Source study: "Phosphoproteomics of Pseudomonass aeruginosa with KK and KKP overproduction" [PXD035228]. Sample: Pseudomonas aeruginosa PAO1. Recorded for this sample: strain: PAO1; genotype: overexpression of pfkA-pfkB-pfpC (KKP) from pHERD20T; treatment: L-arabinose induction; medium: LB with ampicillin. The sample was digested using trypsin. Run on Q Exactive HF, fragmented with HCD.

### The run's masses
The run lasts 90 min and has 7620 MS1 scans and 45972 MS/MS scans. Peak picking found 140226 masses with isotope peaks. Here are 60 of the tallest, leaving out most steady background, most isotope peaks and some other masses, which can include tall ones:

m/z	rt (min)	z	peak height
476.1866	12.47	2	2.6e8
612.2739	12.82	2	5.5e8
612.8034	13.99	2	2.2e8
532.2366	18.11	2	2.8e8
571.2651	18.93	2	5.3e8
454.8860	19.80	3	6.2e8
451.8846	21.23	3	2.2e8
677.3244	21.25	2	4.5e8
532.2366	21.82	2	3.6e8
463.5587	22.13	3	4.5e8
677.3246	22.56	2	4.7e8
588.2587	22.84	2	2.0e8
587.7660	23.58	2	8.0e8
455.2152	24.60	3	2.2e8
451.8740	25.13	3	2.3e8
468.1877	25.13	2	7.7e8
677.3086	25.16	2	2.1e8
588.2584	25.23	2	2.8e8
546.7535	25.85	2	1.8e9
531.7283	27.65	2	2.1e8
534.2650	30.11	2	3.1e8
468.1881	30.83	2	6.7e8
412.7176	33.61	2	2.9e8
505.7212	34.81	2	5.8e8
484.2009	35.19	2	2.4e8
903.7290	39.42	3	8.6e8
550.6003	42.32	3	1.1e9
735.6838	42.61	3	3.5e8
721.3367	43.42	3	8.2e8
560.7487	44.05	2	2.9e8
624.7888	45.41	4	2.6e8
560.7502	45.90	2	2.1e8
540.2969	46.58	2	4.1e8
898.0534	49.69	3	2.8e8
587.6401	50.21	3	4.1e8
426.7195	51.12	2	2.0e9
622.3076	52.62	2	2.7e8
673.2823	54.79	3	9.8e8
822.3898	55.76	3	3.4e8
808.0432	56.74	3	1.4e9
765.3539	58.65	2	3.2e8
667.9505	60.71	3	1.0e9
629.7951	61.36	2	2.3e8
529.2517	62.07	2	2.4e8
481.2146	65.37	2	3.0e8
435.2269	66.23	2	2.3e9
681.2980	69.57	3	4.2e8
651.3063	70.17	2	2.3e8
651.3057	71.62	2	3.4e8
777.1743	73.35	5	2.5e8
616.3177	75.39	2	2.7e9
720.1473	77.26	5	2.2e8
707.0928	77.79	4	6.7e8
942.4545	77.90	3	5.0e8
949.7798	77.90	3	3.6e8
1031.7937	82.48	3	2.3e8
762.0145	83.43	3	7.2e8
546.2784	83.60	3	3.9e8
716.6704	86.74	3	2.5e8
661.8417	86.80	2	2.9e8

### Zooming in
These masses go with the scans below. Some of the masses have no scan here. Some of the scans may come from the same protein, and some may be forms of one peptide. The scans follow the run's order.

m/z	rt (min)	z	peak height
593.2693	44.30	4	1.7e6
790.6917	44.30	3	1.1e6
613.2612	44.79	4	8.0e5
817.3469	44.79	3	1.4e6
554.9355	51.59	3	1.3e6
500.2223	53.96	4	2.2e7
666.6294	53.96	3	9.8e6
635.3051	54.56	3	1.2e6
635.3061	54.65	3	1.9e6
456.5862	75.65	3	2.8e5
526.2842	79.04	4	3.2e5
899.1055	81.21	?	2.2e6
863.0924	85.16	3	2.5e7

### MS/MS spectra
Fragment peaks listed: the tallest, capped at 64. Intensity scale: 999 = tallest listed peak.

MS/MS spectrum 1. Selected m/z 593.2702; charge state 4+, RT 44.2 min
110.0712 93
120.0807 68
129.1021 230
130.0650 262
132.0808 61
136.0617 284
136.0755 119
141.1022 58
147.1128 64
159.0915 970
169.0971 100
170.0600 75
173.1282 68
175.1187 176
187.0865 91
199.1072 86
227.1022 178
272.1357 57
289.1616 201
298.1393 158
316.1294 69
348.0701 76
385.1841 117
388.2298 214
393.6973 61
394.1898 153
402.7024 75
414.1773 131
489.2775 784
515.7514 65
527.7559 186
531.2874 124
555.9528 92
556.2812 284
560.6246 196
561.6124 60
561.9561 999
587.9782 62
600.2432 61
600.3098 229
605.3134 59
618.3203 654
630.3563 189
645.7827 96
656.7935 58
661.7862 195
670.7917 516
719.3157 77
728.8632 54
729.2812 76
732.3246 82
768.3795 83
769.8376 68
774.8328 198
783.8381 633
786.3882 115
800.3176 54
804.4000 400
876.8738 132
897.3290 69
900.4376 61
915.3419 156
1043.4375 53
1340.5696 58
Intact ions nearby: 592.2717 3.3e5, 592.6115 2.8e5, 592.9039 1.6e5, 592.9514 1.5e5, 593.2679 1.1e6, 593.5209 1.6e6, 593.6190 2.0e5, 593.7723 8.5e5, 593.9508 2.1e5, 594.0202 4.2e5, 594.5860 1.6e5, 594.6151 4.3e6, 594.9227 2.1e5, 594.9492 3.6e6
Peak identities: y1+ at 175.12, y2+ at 289.16, y3+ at 388.23, y4+ at 489.28, y5+ at 618.32, y6+ at 804.40, y6++ at 402.70, y8++ at 515.75, b3+ at 414.18, b5+ at 600.24, b6+ at 729.28, b7+ at 800.32, b8+ at 915.34, b9+ at 1043.44, b12+ at 1340.57, b12++ at 670.79, b13++ at 719.32, b14++ at 783.84, b15++ at 876.87, y2-NH3+ at 272.14, y5-H2O+ at 600.31, y6-H2O+ at 786.39, y6-H2O++ at 393.70, y6-NH3++ at 394.19, b8-H2O+ at 897.33, b12-H2O++ at 661.79, b14-H2O++ at 774.83, int(PA-CO) at 141.10, int(PA) at 169.10, int(EP-CO) at 199.11, int(EP) at 227.10, int(PAE) at 298.14, int(EW) at 316.13, imm H at 110.07, imm F at 120.08, imm W at 159.09
Putative IDs:
1) EFHGEEADKPAEPEWETVNR [99%]
Protein: Chaperone protein HtpG (htpG, Q9I3C5)

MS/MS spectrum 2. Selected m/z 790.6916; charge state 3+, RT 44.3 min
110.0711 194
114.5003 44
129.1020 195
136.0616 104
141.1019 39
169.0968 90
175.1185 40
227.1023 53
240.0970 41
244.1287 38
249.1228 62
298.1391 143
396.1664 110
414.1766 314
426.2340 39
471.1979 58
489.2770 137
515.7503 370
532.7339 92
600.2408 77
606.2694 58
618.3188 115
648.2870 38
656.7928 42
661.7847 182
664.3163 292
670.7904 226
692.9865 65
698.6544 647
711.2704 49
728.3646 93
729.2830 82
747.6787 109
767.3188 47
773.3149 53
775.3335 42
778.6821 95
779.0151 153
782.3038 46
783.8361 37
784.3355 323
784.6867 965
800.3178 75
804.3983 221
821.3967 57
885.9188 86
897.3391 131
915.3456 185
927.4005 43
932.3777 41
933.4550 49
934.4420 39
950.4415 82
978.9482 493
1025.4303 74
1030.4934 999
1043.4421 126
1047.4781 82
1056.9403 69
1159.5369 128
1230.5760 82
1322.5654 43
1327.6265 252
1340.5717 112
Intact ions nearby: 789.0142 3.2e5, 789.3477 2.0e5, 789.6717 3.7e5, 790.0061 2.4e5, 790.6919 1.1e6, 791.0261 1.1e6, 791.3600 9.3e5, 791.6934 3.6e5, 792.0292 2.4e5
The same neutral mass as scan 1, at another charge and at about the same time. Recurring here: that scan's b12+, b12++, b14++, y1+, y4+, y5+, y6+ and y8++.
Peak identities: y1+ at 175.12, y4+ at 489.28, y5+ at 618.32, y6+ at 804.40, y8+ at 1030.49, y8++ at 515.75, y9+ at 1159.54, y10+ at 1230.58, y11+ at 1327.63, y11++ at 664.32, y12++ at 728.36, y14++ at 821.40, y15++ at 885.92, y16++ at 950.44, y17++ at 978.95, y18++ at 1047.48, y18+++ at 698.65, y19+++ at 747.68, b3+ at 414.18, b4+ at 471.20, b5+ at 600.24, b6+ at 729.28, b7+ at 800.32, b8+ at 915.35, b9+ at 1043.44, b11++ at 606.27, b12+ at 1340.57, b12++ at 670.79, b14++ at 783.84, b3-H2O+ at 396.17, b6-H2O+ at 711.27, b7-H2O+ at 782.30, b8-H2O+ at 897.34, b9-H2O+ at 1025.43, b12-H2O+ at 1322.57, b12-H2O++ at 661.78, a2+ at 249.12, prec-H2O+++ at 784.69, int(PA-CO) at 141.10, int(PA) at 169.10, int(EP) at 227.10, int(DK) at 244.13, int(PAE) at 298.14, int(KPAE) at 426.23, imm H at 110.07
Putative IDs:
1) EFHGEEADKPAEPEWETVNR [99%]
Protein: Chaperone protein HtpG (htpG, Q9I3C5)

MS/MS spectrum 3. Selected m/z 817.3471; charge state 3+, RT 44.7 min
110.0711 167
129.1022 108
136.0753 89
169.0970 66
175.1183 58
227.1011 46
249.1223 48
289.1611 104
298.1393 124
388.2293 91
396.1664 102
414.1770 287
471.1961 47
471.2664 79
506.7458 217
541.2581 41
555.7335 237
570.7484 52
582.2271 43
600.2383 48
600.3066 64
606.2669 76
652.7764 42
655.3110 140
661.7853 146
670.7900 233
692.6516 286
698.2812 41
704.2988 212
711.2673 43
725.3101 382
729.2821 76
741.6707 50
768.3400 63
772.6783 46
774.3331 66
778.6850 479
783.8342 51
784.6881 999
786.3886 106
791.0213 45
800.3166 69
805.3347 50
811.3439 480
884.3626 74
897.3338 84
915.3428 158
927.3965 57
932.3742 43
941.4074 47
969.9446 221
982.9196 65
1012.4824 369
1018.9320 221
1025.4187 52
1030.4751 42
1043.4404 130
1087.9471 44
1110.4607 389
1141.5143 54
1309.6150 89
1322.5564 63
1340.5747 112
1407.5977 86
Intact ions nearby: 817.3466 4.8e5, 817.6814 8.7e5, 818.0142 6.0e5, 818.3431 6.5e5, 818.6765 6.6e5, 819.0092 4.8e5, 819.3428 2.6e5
Relative to scan 2, the neutral mass is about 79.97 Da heavier. Shared peaks include scan 2's b7+, b8+, b9+, b11++, b12+, b12++, b14++ and y1+. Moved by the same mass, divided by the ion's charge: that scan's y5+ to 698.28, y6+ to 884.36, y8+ to 1110.46, y8++ to 555.73, y11+ to 1407.60.
Peak identities: y1+ at 175.12, y2+ at 289.16, y3+ at 388.23, y5+ at 698.28, y6+ at 884.36, y8+ at 1110.46, y8++ at 555.73, y11+ at 1407.60, y11++ at 704.30, y12++ at 768.34, y17++ at 1018.93, y18+++ at 725.31, y19+++ at 774.33, b3+ at 414.18, b4+ at 471.20, b5+ at 600.24, b6+ at 729.28, b7+ at 800.32, b8+ at 915.34, b9+ at 1043.44, b10++ at 570.75, b11++ at 606.27, b12+ at 1340.57, b12++ at 670.79, b14++ at 783.83, b16++ at 941.41, y4-H3PO4+ at 471.27, y5-H3PO4+ at 600.31, y6-H3PO4+ at 786.39, y8-H3PO4+ at 1012.48, y8-H3PO4++ at 506.75, y9-H3PO4+ at 1141.51, y11-H3PO4+ at 1309.62, y11-H3PO4++ at 655.31, y17-H3PO4++ at 969.94, b3-H2O+ at 396.17, b4-H2O++ at 227.10, b5-H2O+ at 582.23, b6-H2O+ at 711.27, b8-H2O+ at 897.33, b9-H2O+ at 1025.42, b12-H2O+ at 1322.56, b12-H2O++ at 661.79, b17-H3PO4++ at 982.92, a2+ at 249.12, prec-H3PO4+++ at 784.69, prec-H2O+++ at 811.34, int(PA) at 169.10, int(PAE) at 298.14, imm H at 110.07
Putative IDs:
1) EFHGEEADKPAEPEWET[+79.9663]VNR [99%]
Protein: Chaperone protein HtpG (htpG, Q9I3C5)

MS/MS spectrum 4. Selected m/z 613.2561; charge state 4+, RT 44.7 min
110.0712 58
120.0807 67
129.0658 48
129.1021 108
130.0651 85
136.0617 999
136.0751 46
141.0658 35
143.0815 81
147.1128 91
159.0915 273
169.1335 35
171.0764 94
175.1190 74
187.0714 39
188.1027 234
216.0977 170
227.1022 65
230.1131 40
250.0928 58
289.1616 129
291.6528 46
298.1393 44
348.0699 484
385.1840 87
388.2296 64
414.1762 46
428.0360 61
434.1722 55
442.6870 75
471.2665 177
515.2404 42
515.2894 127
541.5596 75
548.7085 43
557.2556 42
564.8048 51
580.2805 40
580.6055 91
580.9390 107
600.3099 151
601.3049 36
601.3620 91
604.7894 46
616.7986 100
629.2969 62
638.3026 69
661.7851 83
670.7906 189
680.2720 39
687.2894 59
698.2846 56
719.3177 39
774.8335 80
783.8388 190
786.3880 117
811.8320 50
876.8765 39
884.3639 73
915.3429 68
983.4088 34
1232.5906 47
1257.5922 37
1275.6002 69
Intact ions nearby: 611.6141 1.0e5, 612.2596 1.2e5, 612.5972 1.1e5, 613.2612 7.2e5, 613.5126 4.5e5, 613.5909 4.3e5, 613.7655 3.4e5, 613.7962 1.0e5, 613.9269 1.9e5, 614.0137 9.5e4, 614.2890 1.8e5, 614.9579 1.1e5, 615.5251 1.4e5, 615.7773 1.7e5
Same neutral mass as scan 3, at another charge and at about the same time. Recurring here: that scan's b8+, b12++, b14++, y1+, y2+, y3+, y5+ and y6+.
Peak identities: y1+ at 175.12, y2+ at 289.16, y3+ at 388.23, y5+ at 698.28, y6+ at 884.36, y6++ at 442.69, b3+ at 414.18, b8+ at 915.34, b12++ at 670.79, b13++ at 719.32, b14++ at 783.84, b15++ at 876.88, y4-H3PO4+ at 471.27, y5-H3PO4+ at 600.31, y5-H2O+ at 680.27, y6-H3PO4+ at 786.39, y6-NH3++ at 434.17, b12-H2O++ at 661.79, b14-H2O++ at 774.83, int(PAE) at 298.14, imm H at 110.07, imm F at 120.08, imm W at 159.09
Putative IDs:
1) EFHGEEADKPAEPEWET[+79.9663]VNR [90%]
Protein: Chaperone protein HtpG (htpG, Q9I3C5)

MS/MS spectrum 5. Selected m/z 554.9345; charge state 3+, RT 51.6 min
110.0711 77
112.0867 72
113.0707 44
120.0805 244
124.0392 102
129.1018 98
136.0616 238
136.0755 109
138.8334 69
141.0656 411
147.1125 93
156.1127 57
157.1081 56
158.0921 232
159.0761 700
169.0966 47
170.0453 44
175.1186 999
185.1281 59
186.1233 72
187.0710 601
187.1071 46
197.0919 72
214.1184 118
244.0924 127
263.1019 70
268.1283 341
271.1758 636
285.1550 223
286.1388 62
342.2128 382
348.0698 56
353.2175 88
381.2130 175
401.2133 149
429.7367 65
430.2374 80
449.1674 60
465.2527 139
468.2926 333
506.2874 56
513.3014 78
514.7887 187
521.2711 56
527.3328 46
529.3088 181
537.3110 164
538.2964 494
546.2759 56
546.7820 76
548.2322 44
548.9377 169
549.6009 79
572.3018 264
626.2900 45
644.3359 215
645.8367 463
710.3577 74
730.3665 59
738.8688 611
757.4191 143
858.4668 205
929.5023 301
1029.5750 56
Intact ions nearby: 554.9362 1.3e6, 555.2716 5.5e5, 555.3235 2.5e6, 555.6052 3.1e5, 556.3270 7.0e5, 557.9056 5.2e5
Peak identities: y1+ at 175.12, y3+ at 401.21, y4+ at 529.31, y5+ at 644.34, y6+ at 757.42, y7+ at 858.47, y7++ at 429.74, y8+ at 929.50, y8++ at 465.25, y9++ at 514.79, y10++ at 572.30, y11++ at 645.84, y12++ at 710.36, y13++ at 738.87, b2+ at 187.07, b3+ at 244.09, y1-H2O+ at 157.11, y1-NH3+ at 158.09, a2+ at 159.08, prec-H2O+++ at 548.94, int(FD) at 263.10, int(DVA) at 286.14, int(GEFD) at 449.17, imm R-NH3 at 112.09, imm F at 120.08
Putative IDs:
1) GEGEFDVATIDKPER [99%]
Protein: Chaperone protein HtpG (htpG, Q9I3C5)

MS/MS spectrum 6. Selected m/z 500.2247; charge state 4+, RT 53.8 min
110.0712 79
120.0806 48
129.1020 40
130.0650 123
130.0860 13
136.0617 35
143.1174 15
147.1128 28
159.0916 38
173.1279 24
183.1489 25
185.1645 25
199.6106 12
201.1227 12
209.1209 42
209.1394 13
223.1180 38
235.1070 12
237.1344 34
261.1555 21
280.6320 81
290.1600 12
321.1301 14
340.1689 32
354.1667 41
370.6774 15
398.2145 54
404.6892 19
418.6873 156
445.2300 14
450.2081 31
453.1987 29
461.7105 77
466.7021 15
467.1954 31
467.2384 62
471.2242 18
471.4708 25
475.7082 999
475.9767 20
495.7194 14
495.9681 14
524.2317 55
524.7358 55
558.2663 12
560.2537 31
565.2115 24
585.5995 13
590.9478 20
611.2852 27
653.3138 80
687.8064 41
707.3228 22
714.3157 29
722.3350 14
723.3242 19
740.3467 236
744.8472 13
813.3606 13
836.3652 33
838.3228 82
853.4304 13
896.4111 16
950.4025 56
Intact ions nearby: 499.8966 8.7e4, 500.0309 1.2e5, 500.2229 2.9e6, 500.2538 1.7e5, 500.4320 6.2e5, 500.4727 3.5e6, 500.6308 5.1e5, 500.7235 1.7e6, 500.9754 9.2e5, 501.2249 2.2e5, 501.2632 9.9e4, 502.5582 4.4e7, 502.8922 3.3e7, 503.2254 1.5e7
Peak identities: y1+ at 147.11, y2+ at 261.16, y3+ at 398.21, y3++ at 199.61, y4+ at 565.21, y6+ at 838.32, y8++ at 524.74, b2+ at 237.13, b4+ at 445.23, b4++ at 223.12, b5+ at 560.25, b5++ at 280.63, b6+ at 707.32, b6++ at 354.17, b7+ at 836.37, b7++ at 418.69, b8+ at 950.40, b8++ at 475.71, b9++ at 524.23, y1-H2O+ at 129.10, y1-NH3+ at 130.09, y4-H3PO4+ at 467.24, y5-H3PO4+ at 653.31, y6-H3PO4+ at 740.35, y6-H3PO4++ at 370.68, y7-H3PO4+ at 853.43, b3-H2O+ at 290.16, b8-H2O++ at 466.70, b8-NH3++ at 467.20, a2+ at 209.14, prec-H2O++++ at 495.72, prec-NH3++++ at 495.97, int(LS-CO) at 173.13, int(LS) at 201.12, imm H at 110.07, imm F at 120.08, imm W at 159.09
Putative IDs:
1) HVAHDFENPLSWS[+79.9663]HNK [98%]
Protein: Chaperone protein HtpG (htpG, Q9I3C5)

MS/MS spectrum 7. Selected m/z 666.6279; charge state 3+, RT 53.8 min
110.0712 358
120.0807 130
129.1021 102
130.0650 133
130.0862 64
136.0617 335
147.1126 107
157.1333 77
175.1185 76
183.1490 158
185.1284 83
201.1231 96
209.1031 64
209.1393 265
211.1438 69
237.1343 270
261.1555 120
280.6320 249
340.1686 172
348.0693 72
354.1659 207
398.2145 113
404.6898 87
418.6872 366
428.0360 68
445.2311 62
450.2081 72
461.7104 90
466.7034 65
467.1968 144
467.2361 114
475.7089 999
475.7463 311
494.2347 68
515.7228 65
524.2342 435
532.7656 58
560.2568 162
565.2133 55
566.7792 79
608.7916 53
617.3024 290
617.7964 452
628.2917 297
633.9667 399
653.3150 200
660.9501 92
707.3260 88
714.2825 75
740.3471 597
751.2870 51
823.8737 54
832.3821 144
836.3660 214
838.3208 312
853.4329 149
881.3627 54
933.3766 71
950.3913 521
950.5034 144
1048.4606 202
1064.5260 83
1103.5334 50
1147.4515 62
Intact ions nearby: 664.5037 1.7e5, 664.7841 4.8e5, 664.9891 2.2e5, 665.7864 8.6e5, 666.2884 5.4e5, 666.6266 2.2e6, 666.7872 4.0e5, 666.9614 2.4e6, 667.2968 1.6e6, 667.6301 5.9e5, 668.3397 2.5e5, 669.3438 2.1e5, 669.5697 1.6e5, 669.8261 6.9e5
The same neutral mass as scan 6, at another charge and at about the same time. Shared peaks include scan 6's b7++, b8++, b9++, y1+, y2+, y3+, y4+ and y6+.
Peak identities: y1+ at 147.11, y2+ at 261.16, y3+ at 398.21, y4+ at 565.21, y5+ at 751.29, y6+ at 838.32, y8+ at 1048.46, b2+ at 237.13, b4+ at 445.23, b5+ at 560.26, b5++ at 280.63, b6+ at 707.33, b6++ at 354.17, b7+ at 836.37, b7++ at 418.69, b8++ at 475.71, b9++ at 524.23, y1-H2O+ at 129.10, y1-NH3+ at 130.09, y4-H3PO4+ at 467.24, y5-H3PO4+ at 653.32, y6-H3PO4+ at 740.35, y7-H3PO4+ at 853.43, y8-H3PO4++ at 475.75, y9-H3PO4+ at 1064.53, y9-H3PO4++ at 532.77, y14-H3PO4++ at 832.38, b8-NH3+ at 933.38, b8-H2O++ at 466.70, b8-NH3++ at 467.20, b9-NH3++ at 515.72, a2+ at 209.14, prec-H3PO4+++ at 633.97, prec-NH3+++ at 660.95, int(PL-CO) at 183.15, int(LS) at 201.12, int(AH) at 209.10, int(PL) at 211.14, imm H at 110.07, imm F at 120.08
Putative IDs:
1) HVAHDFENPLSWS[+79.9663]HNK [99%]
Protein: Chaperone protein HtpG (htpG, Q9I3C5)

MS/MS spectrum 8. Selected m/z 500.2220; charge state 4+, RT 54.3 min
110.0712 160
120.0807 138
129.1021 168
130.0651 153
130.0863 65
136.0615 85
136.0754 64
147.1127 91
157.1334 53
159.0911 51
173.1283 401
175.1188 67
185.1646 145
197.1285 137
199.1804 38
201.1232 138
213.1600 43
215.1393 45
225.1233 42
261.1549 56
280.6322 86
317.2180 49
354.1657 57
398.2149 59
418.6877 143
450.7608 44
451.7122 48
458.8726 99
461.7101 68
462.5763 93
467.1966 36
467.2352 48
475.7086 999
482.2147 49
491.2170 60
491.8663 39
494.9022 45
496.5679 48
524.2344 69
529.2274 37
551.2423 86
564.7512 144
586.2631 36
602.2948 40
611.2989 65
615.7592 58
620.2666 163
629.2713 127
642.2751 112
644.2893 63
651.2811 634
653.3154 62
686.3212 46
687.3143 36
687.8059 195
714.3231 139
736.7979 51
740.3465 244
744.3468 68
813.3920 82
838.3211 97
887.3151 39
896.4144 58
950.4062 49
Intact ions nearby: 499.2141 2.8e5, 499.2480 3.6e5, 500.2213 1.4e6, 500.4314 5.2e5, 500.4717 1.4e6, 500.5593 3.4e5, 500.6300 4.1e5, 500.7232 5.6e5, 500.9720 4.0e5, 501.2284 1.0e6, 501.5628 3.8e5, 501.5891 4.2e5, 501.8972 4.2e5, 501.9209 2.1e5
The same neutral mass as scan 7, at another charge and at about the same time. Shared peaks include scan 7's b6++, b7++, b8++, b9++, y1+, y2+, y3+ and y6+.
Peak identities: y1+ at 147.11, y2+ at 261.15, y3+ at 398.21, y6+ at 838.32, b5++ at 280.63, b6++ at 354.17, b7++ at 418.69, b8+ at 950.41, b8++ at 475.71, b9++ at 524.23, y1-H2O+ at 129.10, y1-NH3+ at 130.09, y4-H3PO4+ at 467.24, y5-H3PO4+ at 653.32, y6-H3PO4+ at 740.35, b8-NH3++ at 467.20, imm H at 110.07, imm F at 120.08, imm W at 159.09
Putative IDs:
1) HVAHDFENPLSWS[+79.9663]HNK [95%]
Protein: Chaperone protein HtpG (htpG, Q9I3C5)

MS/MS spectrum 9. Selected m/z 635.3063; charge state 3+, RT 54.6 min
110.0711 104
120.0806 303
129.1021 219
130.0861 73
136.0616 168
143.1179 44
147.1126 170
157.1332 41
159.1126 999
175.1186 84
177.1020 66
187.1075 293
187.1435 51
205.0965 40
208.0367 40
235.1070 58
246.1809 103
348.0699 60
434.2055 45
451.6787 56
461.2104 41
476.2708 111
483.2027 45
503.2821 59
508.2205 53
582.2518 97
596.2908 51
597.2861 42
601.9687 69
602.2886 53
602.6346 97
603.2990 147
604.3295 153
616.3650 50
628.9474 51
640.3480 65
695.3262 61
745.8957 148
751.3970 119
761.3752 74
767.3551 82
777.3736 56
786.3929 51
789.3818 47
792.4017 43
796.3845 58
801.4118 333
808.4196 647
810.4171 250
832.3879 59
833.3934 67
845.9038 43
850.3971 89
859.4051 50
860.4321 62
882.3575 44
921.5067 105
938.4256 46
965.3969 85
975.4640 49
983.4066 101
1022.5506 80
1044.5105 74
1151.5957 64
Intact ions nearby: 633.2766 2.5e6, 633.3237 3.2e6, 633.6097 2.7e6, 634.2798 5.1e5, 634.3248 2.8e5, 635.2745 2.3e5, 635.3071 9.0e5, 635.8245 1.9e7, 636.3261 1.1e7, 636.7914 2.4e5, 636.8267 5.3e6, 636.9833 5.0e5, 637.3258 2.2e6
Peak identities: y1+ at 147.11, y2+ at 246.18, y4+ at 476.27, y5+ at 604.33, y6+ at 751.40, y7+ at 808.42, y8+ at 921.51, y9+ at 1022.55, y10+ at 1151.60, y11++ at 640.35, y14++ at 859.41, b2+ at 187.11, b7+ at 882.36, b8+ at 983.41, y1-H2O+ at 129.10, y1-NH3+ at 130.09, y13-H3PO4++ at 745.90, y14-H3PO4++ at 810.42, y14-H2O++ at 850.40, b8-H2O+ at 965.40, b8-H2O++ at 483.20, a2+ at 159.11, int(GF-CO) at 177.10, int(GF) at 205.10, int(GFQT) at 434.21, imm F at 120.08
Putative IDs:
1) SVET[+79.9663]QKETLGFQTEVK [99%]
Protein: Chaperone protein HtpG (htpG, Q9I3C5)

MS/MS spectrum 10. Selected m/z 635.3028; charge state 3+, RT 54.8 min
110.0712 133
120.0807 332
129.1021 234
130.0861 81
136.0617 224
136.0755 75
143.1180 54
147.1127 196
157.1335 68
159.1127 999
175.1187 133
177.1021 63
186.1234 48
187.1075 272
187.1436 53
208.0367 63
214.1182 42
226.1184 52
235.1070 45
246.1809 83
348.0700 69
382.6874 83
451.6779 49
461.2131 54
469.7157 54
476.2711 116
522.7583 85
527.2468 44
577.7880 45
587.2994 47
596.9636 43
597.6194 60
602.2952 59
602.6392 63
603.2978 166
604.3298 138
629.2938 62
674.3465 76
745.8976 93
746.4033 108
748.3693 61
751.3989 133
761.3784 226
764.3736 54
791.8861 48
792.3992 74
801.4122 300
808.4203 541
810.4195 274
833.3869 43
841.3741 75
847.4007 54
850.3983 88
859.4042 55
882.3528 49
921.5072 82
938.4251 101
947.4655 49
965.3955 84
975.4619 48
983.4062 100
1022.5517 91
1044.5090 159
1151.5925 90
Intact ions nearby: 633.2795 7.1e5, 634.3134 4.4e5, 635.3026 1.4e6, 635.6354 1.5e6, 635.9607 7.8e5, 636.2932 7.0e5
Same precursor as scan 9 and at about the same time. Shared peaks include scan 9's y4+, y5+, y6+, y7+, y8+, y9+, y10+ and y14++.
Peak identities: y1+ at 147.11, y2+ at 246.18, y4+ at 476.27, y5+ at 604.33, y6+ at 751.40, y7+ at 808.42, y8+ at 921.51, y9+ at 1022.55, y10+ at 1151.59, y14++ at 859.40, b2+ at 187.11, b7+ at 882.35, b8+ at 983.41, y1-H2O+ at 129.10, y1-NH3+ at 130.09, y5-NH3+ at 587.30, y13-H3PO4++ at 745.90, y14-H3PO4++ at 810.42, y14-H2O++ at 850.40, b5-H3PO4+ at 527.25, b8-H2O+ at 965.40, a2+ at 159.11, imm F at 120.08, y13-H3PO4++ isotope at 746.40
Putative IDs:
1) SVET[+79.9663]QKETLGFQTEVK [99%]
Protein: Chaperone protein HtpG (htpG, Q9I3C5)

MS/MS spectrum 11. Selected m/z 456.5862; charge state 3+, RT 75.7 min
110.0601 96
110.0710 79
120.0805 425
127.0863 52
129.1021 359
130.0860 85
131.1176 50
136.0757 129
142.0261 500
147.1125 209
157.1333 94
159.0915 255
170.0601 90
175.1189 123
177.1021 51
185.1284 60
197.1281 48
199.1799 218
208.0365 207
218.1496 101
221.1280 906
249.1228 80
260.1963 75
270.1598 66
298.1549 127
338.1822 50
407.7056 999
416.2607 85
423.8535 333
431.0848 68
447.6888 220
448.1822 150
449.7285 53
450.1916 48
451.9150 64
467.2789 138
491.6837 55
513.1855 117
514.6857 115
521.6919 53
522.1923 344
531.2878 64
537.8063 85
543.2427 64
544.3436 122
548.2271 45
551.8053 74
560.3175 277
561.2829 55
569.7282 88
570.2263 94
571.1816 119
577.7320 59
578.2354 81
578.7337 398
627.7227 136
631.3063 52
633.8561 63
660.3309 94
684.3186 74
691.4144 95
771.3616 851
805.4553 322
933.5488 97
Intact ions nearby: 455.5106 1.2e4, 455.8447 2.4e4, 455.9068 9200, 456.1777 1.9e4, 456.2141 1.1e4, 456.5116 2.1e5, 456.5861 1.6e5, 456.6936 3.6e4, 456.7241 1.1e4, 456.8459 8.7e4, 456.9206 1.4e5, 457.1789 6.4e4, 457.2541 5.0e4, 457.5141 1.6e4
Peak identities: y1+ at 147.11, y2+ at 260.20, y5+ at 544.34, y6+ at 691.41, y7+ at 805.46, y8+ at 933.55, y8++ at 467.28, y9++ at 560.32, y10++ at 633.86, b2+ at 249.12, y1-H2O+ at 129.10, y1-NH3+ at 130.09, y9-NH3++ at 551.81, a2+ at 221.13, imm F at 120.08, imm W at 159.09
Putative IDs:
1) TFWKNFGQVLK [99%]
Protein: Chaperone protein HtpG (htpG, Q9I3C5)

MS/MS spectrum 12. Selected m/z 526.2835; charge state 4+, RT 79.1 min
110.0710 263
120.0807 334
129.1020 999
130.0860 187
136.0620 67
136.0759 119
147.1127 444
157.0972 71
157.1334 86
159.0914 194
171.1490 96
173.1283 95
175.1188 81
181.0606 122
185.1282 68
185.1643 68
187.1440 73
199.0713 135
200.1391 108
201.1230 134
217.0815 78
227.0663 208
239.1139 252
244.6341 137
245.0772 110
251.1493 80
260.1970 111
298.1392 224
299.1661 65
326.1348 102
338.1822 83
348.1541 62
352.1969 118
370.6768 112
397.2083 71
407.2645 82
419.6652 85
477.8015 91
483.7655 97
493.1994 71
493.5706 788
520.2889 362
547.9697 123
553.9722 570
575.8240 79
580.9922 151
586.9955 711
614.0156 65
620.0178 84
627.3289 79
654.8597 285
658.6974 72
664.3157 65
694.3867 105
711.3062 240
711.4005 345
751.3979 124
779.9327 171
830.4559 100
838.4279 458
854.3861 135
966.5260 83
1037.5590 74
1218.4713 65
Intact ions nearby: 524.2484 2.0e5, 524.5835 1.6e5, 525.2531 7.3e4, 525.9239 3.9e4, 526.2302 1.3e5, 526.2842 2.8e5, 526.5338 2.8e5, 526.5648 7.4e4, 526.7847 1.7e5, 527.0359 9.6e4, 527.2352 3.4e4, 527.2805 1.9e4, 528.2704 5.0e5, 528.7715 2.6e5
Peak identities: y1+ at 147.11, y2+ at 260.20, y3+ at 407.26, y7+ at 751.40, y8+ at 838.43, y9+ at 966.53, y9++ at 483.77, y10+ at 1037.56, y11++ at 575.82, y13++ at 654.86, y14++ at 711.40, y15++ at 779.93, y15+++ at 520.29, y16++ at 830.46, y16+++ at 553.97, y17+++ at 587.00, y18+++ at 620.02, b2+ at 245.08, y1-H2O+ at 129.10, y1-NH3+ at 130.09, b2-H2O+ at 227.07, b3-H2O+ at 326.13, a2+ at 217.08, int(IA-CO) at 157.13, int(VT-CO) at 173.13, int(IA) at 185.13, int(AK) at 200.14, int(VT) at 201.12, int(TH) at 239.11, int(HL) at 251.15, int(VTH) at 338.18, int(THL) at 352.20, imm H at 110.07, imm F at 120.08
Putative IDs:
1) EDVVTHLGTIAKSGTADFLK [99%]
Protein: Chaperone protein HtpG (htpG, Q9I3C5)

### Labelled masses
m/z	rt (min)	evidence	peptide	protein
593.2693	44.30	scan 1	EFHGEEADKPAEPEWETVNR	htpG
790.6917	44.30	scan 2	EFHGEEADKPAEPEWETVNR	htpG
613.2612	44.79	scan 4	EFHGEEADKPAEPEWET[+79.9663]VNR	htpG
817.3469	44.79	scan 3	EFHGEEADKPAEPEWET[+79.9663]VNR	htpG
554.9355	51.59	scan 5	GEGEFDVATIDKPER	htpG
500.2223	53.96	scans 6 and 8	HVAHDFENPLSWS[+79.9663]HNK	htpG
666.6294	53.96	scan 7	HVAHDFENPLSWS[+79.9663]HNK	htpG
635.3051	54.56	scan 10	SVET[+79.9663]QKETLGFQTEVK	htpG
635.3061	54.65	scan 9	SVET[+79.9663]QKETLGFQTEVK	htpG
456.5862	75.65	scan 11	TFWKNFGQVLK	htpG
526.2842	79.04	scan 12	EDVVTHLGTIAKSGTADFLK	htpG
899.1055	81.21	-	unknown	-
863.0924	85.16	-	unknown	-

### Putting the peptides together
- Scans 1, 2, 3, 4, 5, 6, 7, 8, 9, 10, 11 and 12: 6 peptides of Chaperone protein HtpG (htpG, Q9I3C5). These scans cover residues 2-17, 91-110, 161-175, 216-235, 258-273 and 379-389 of its 634 residues.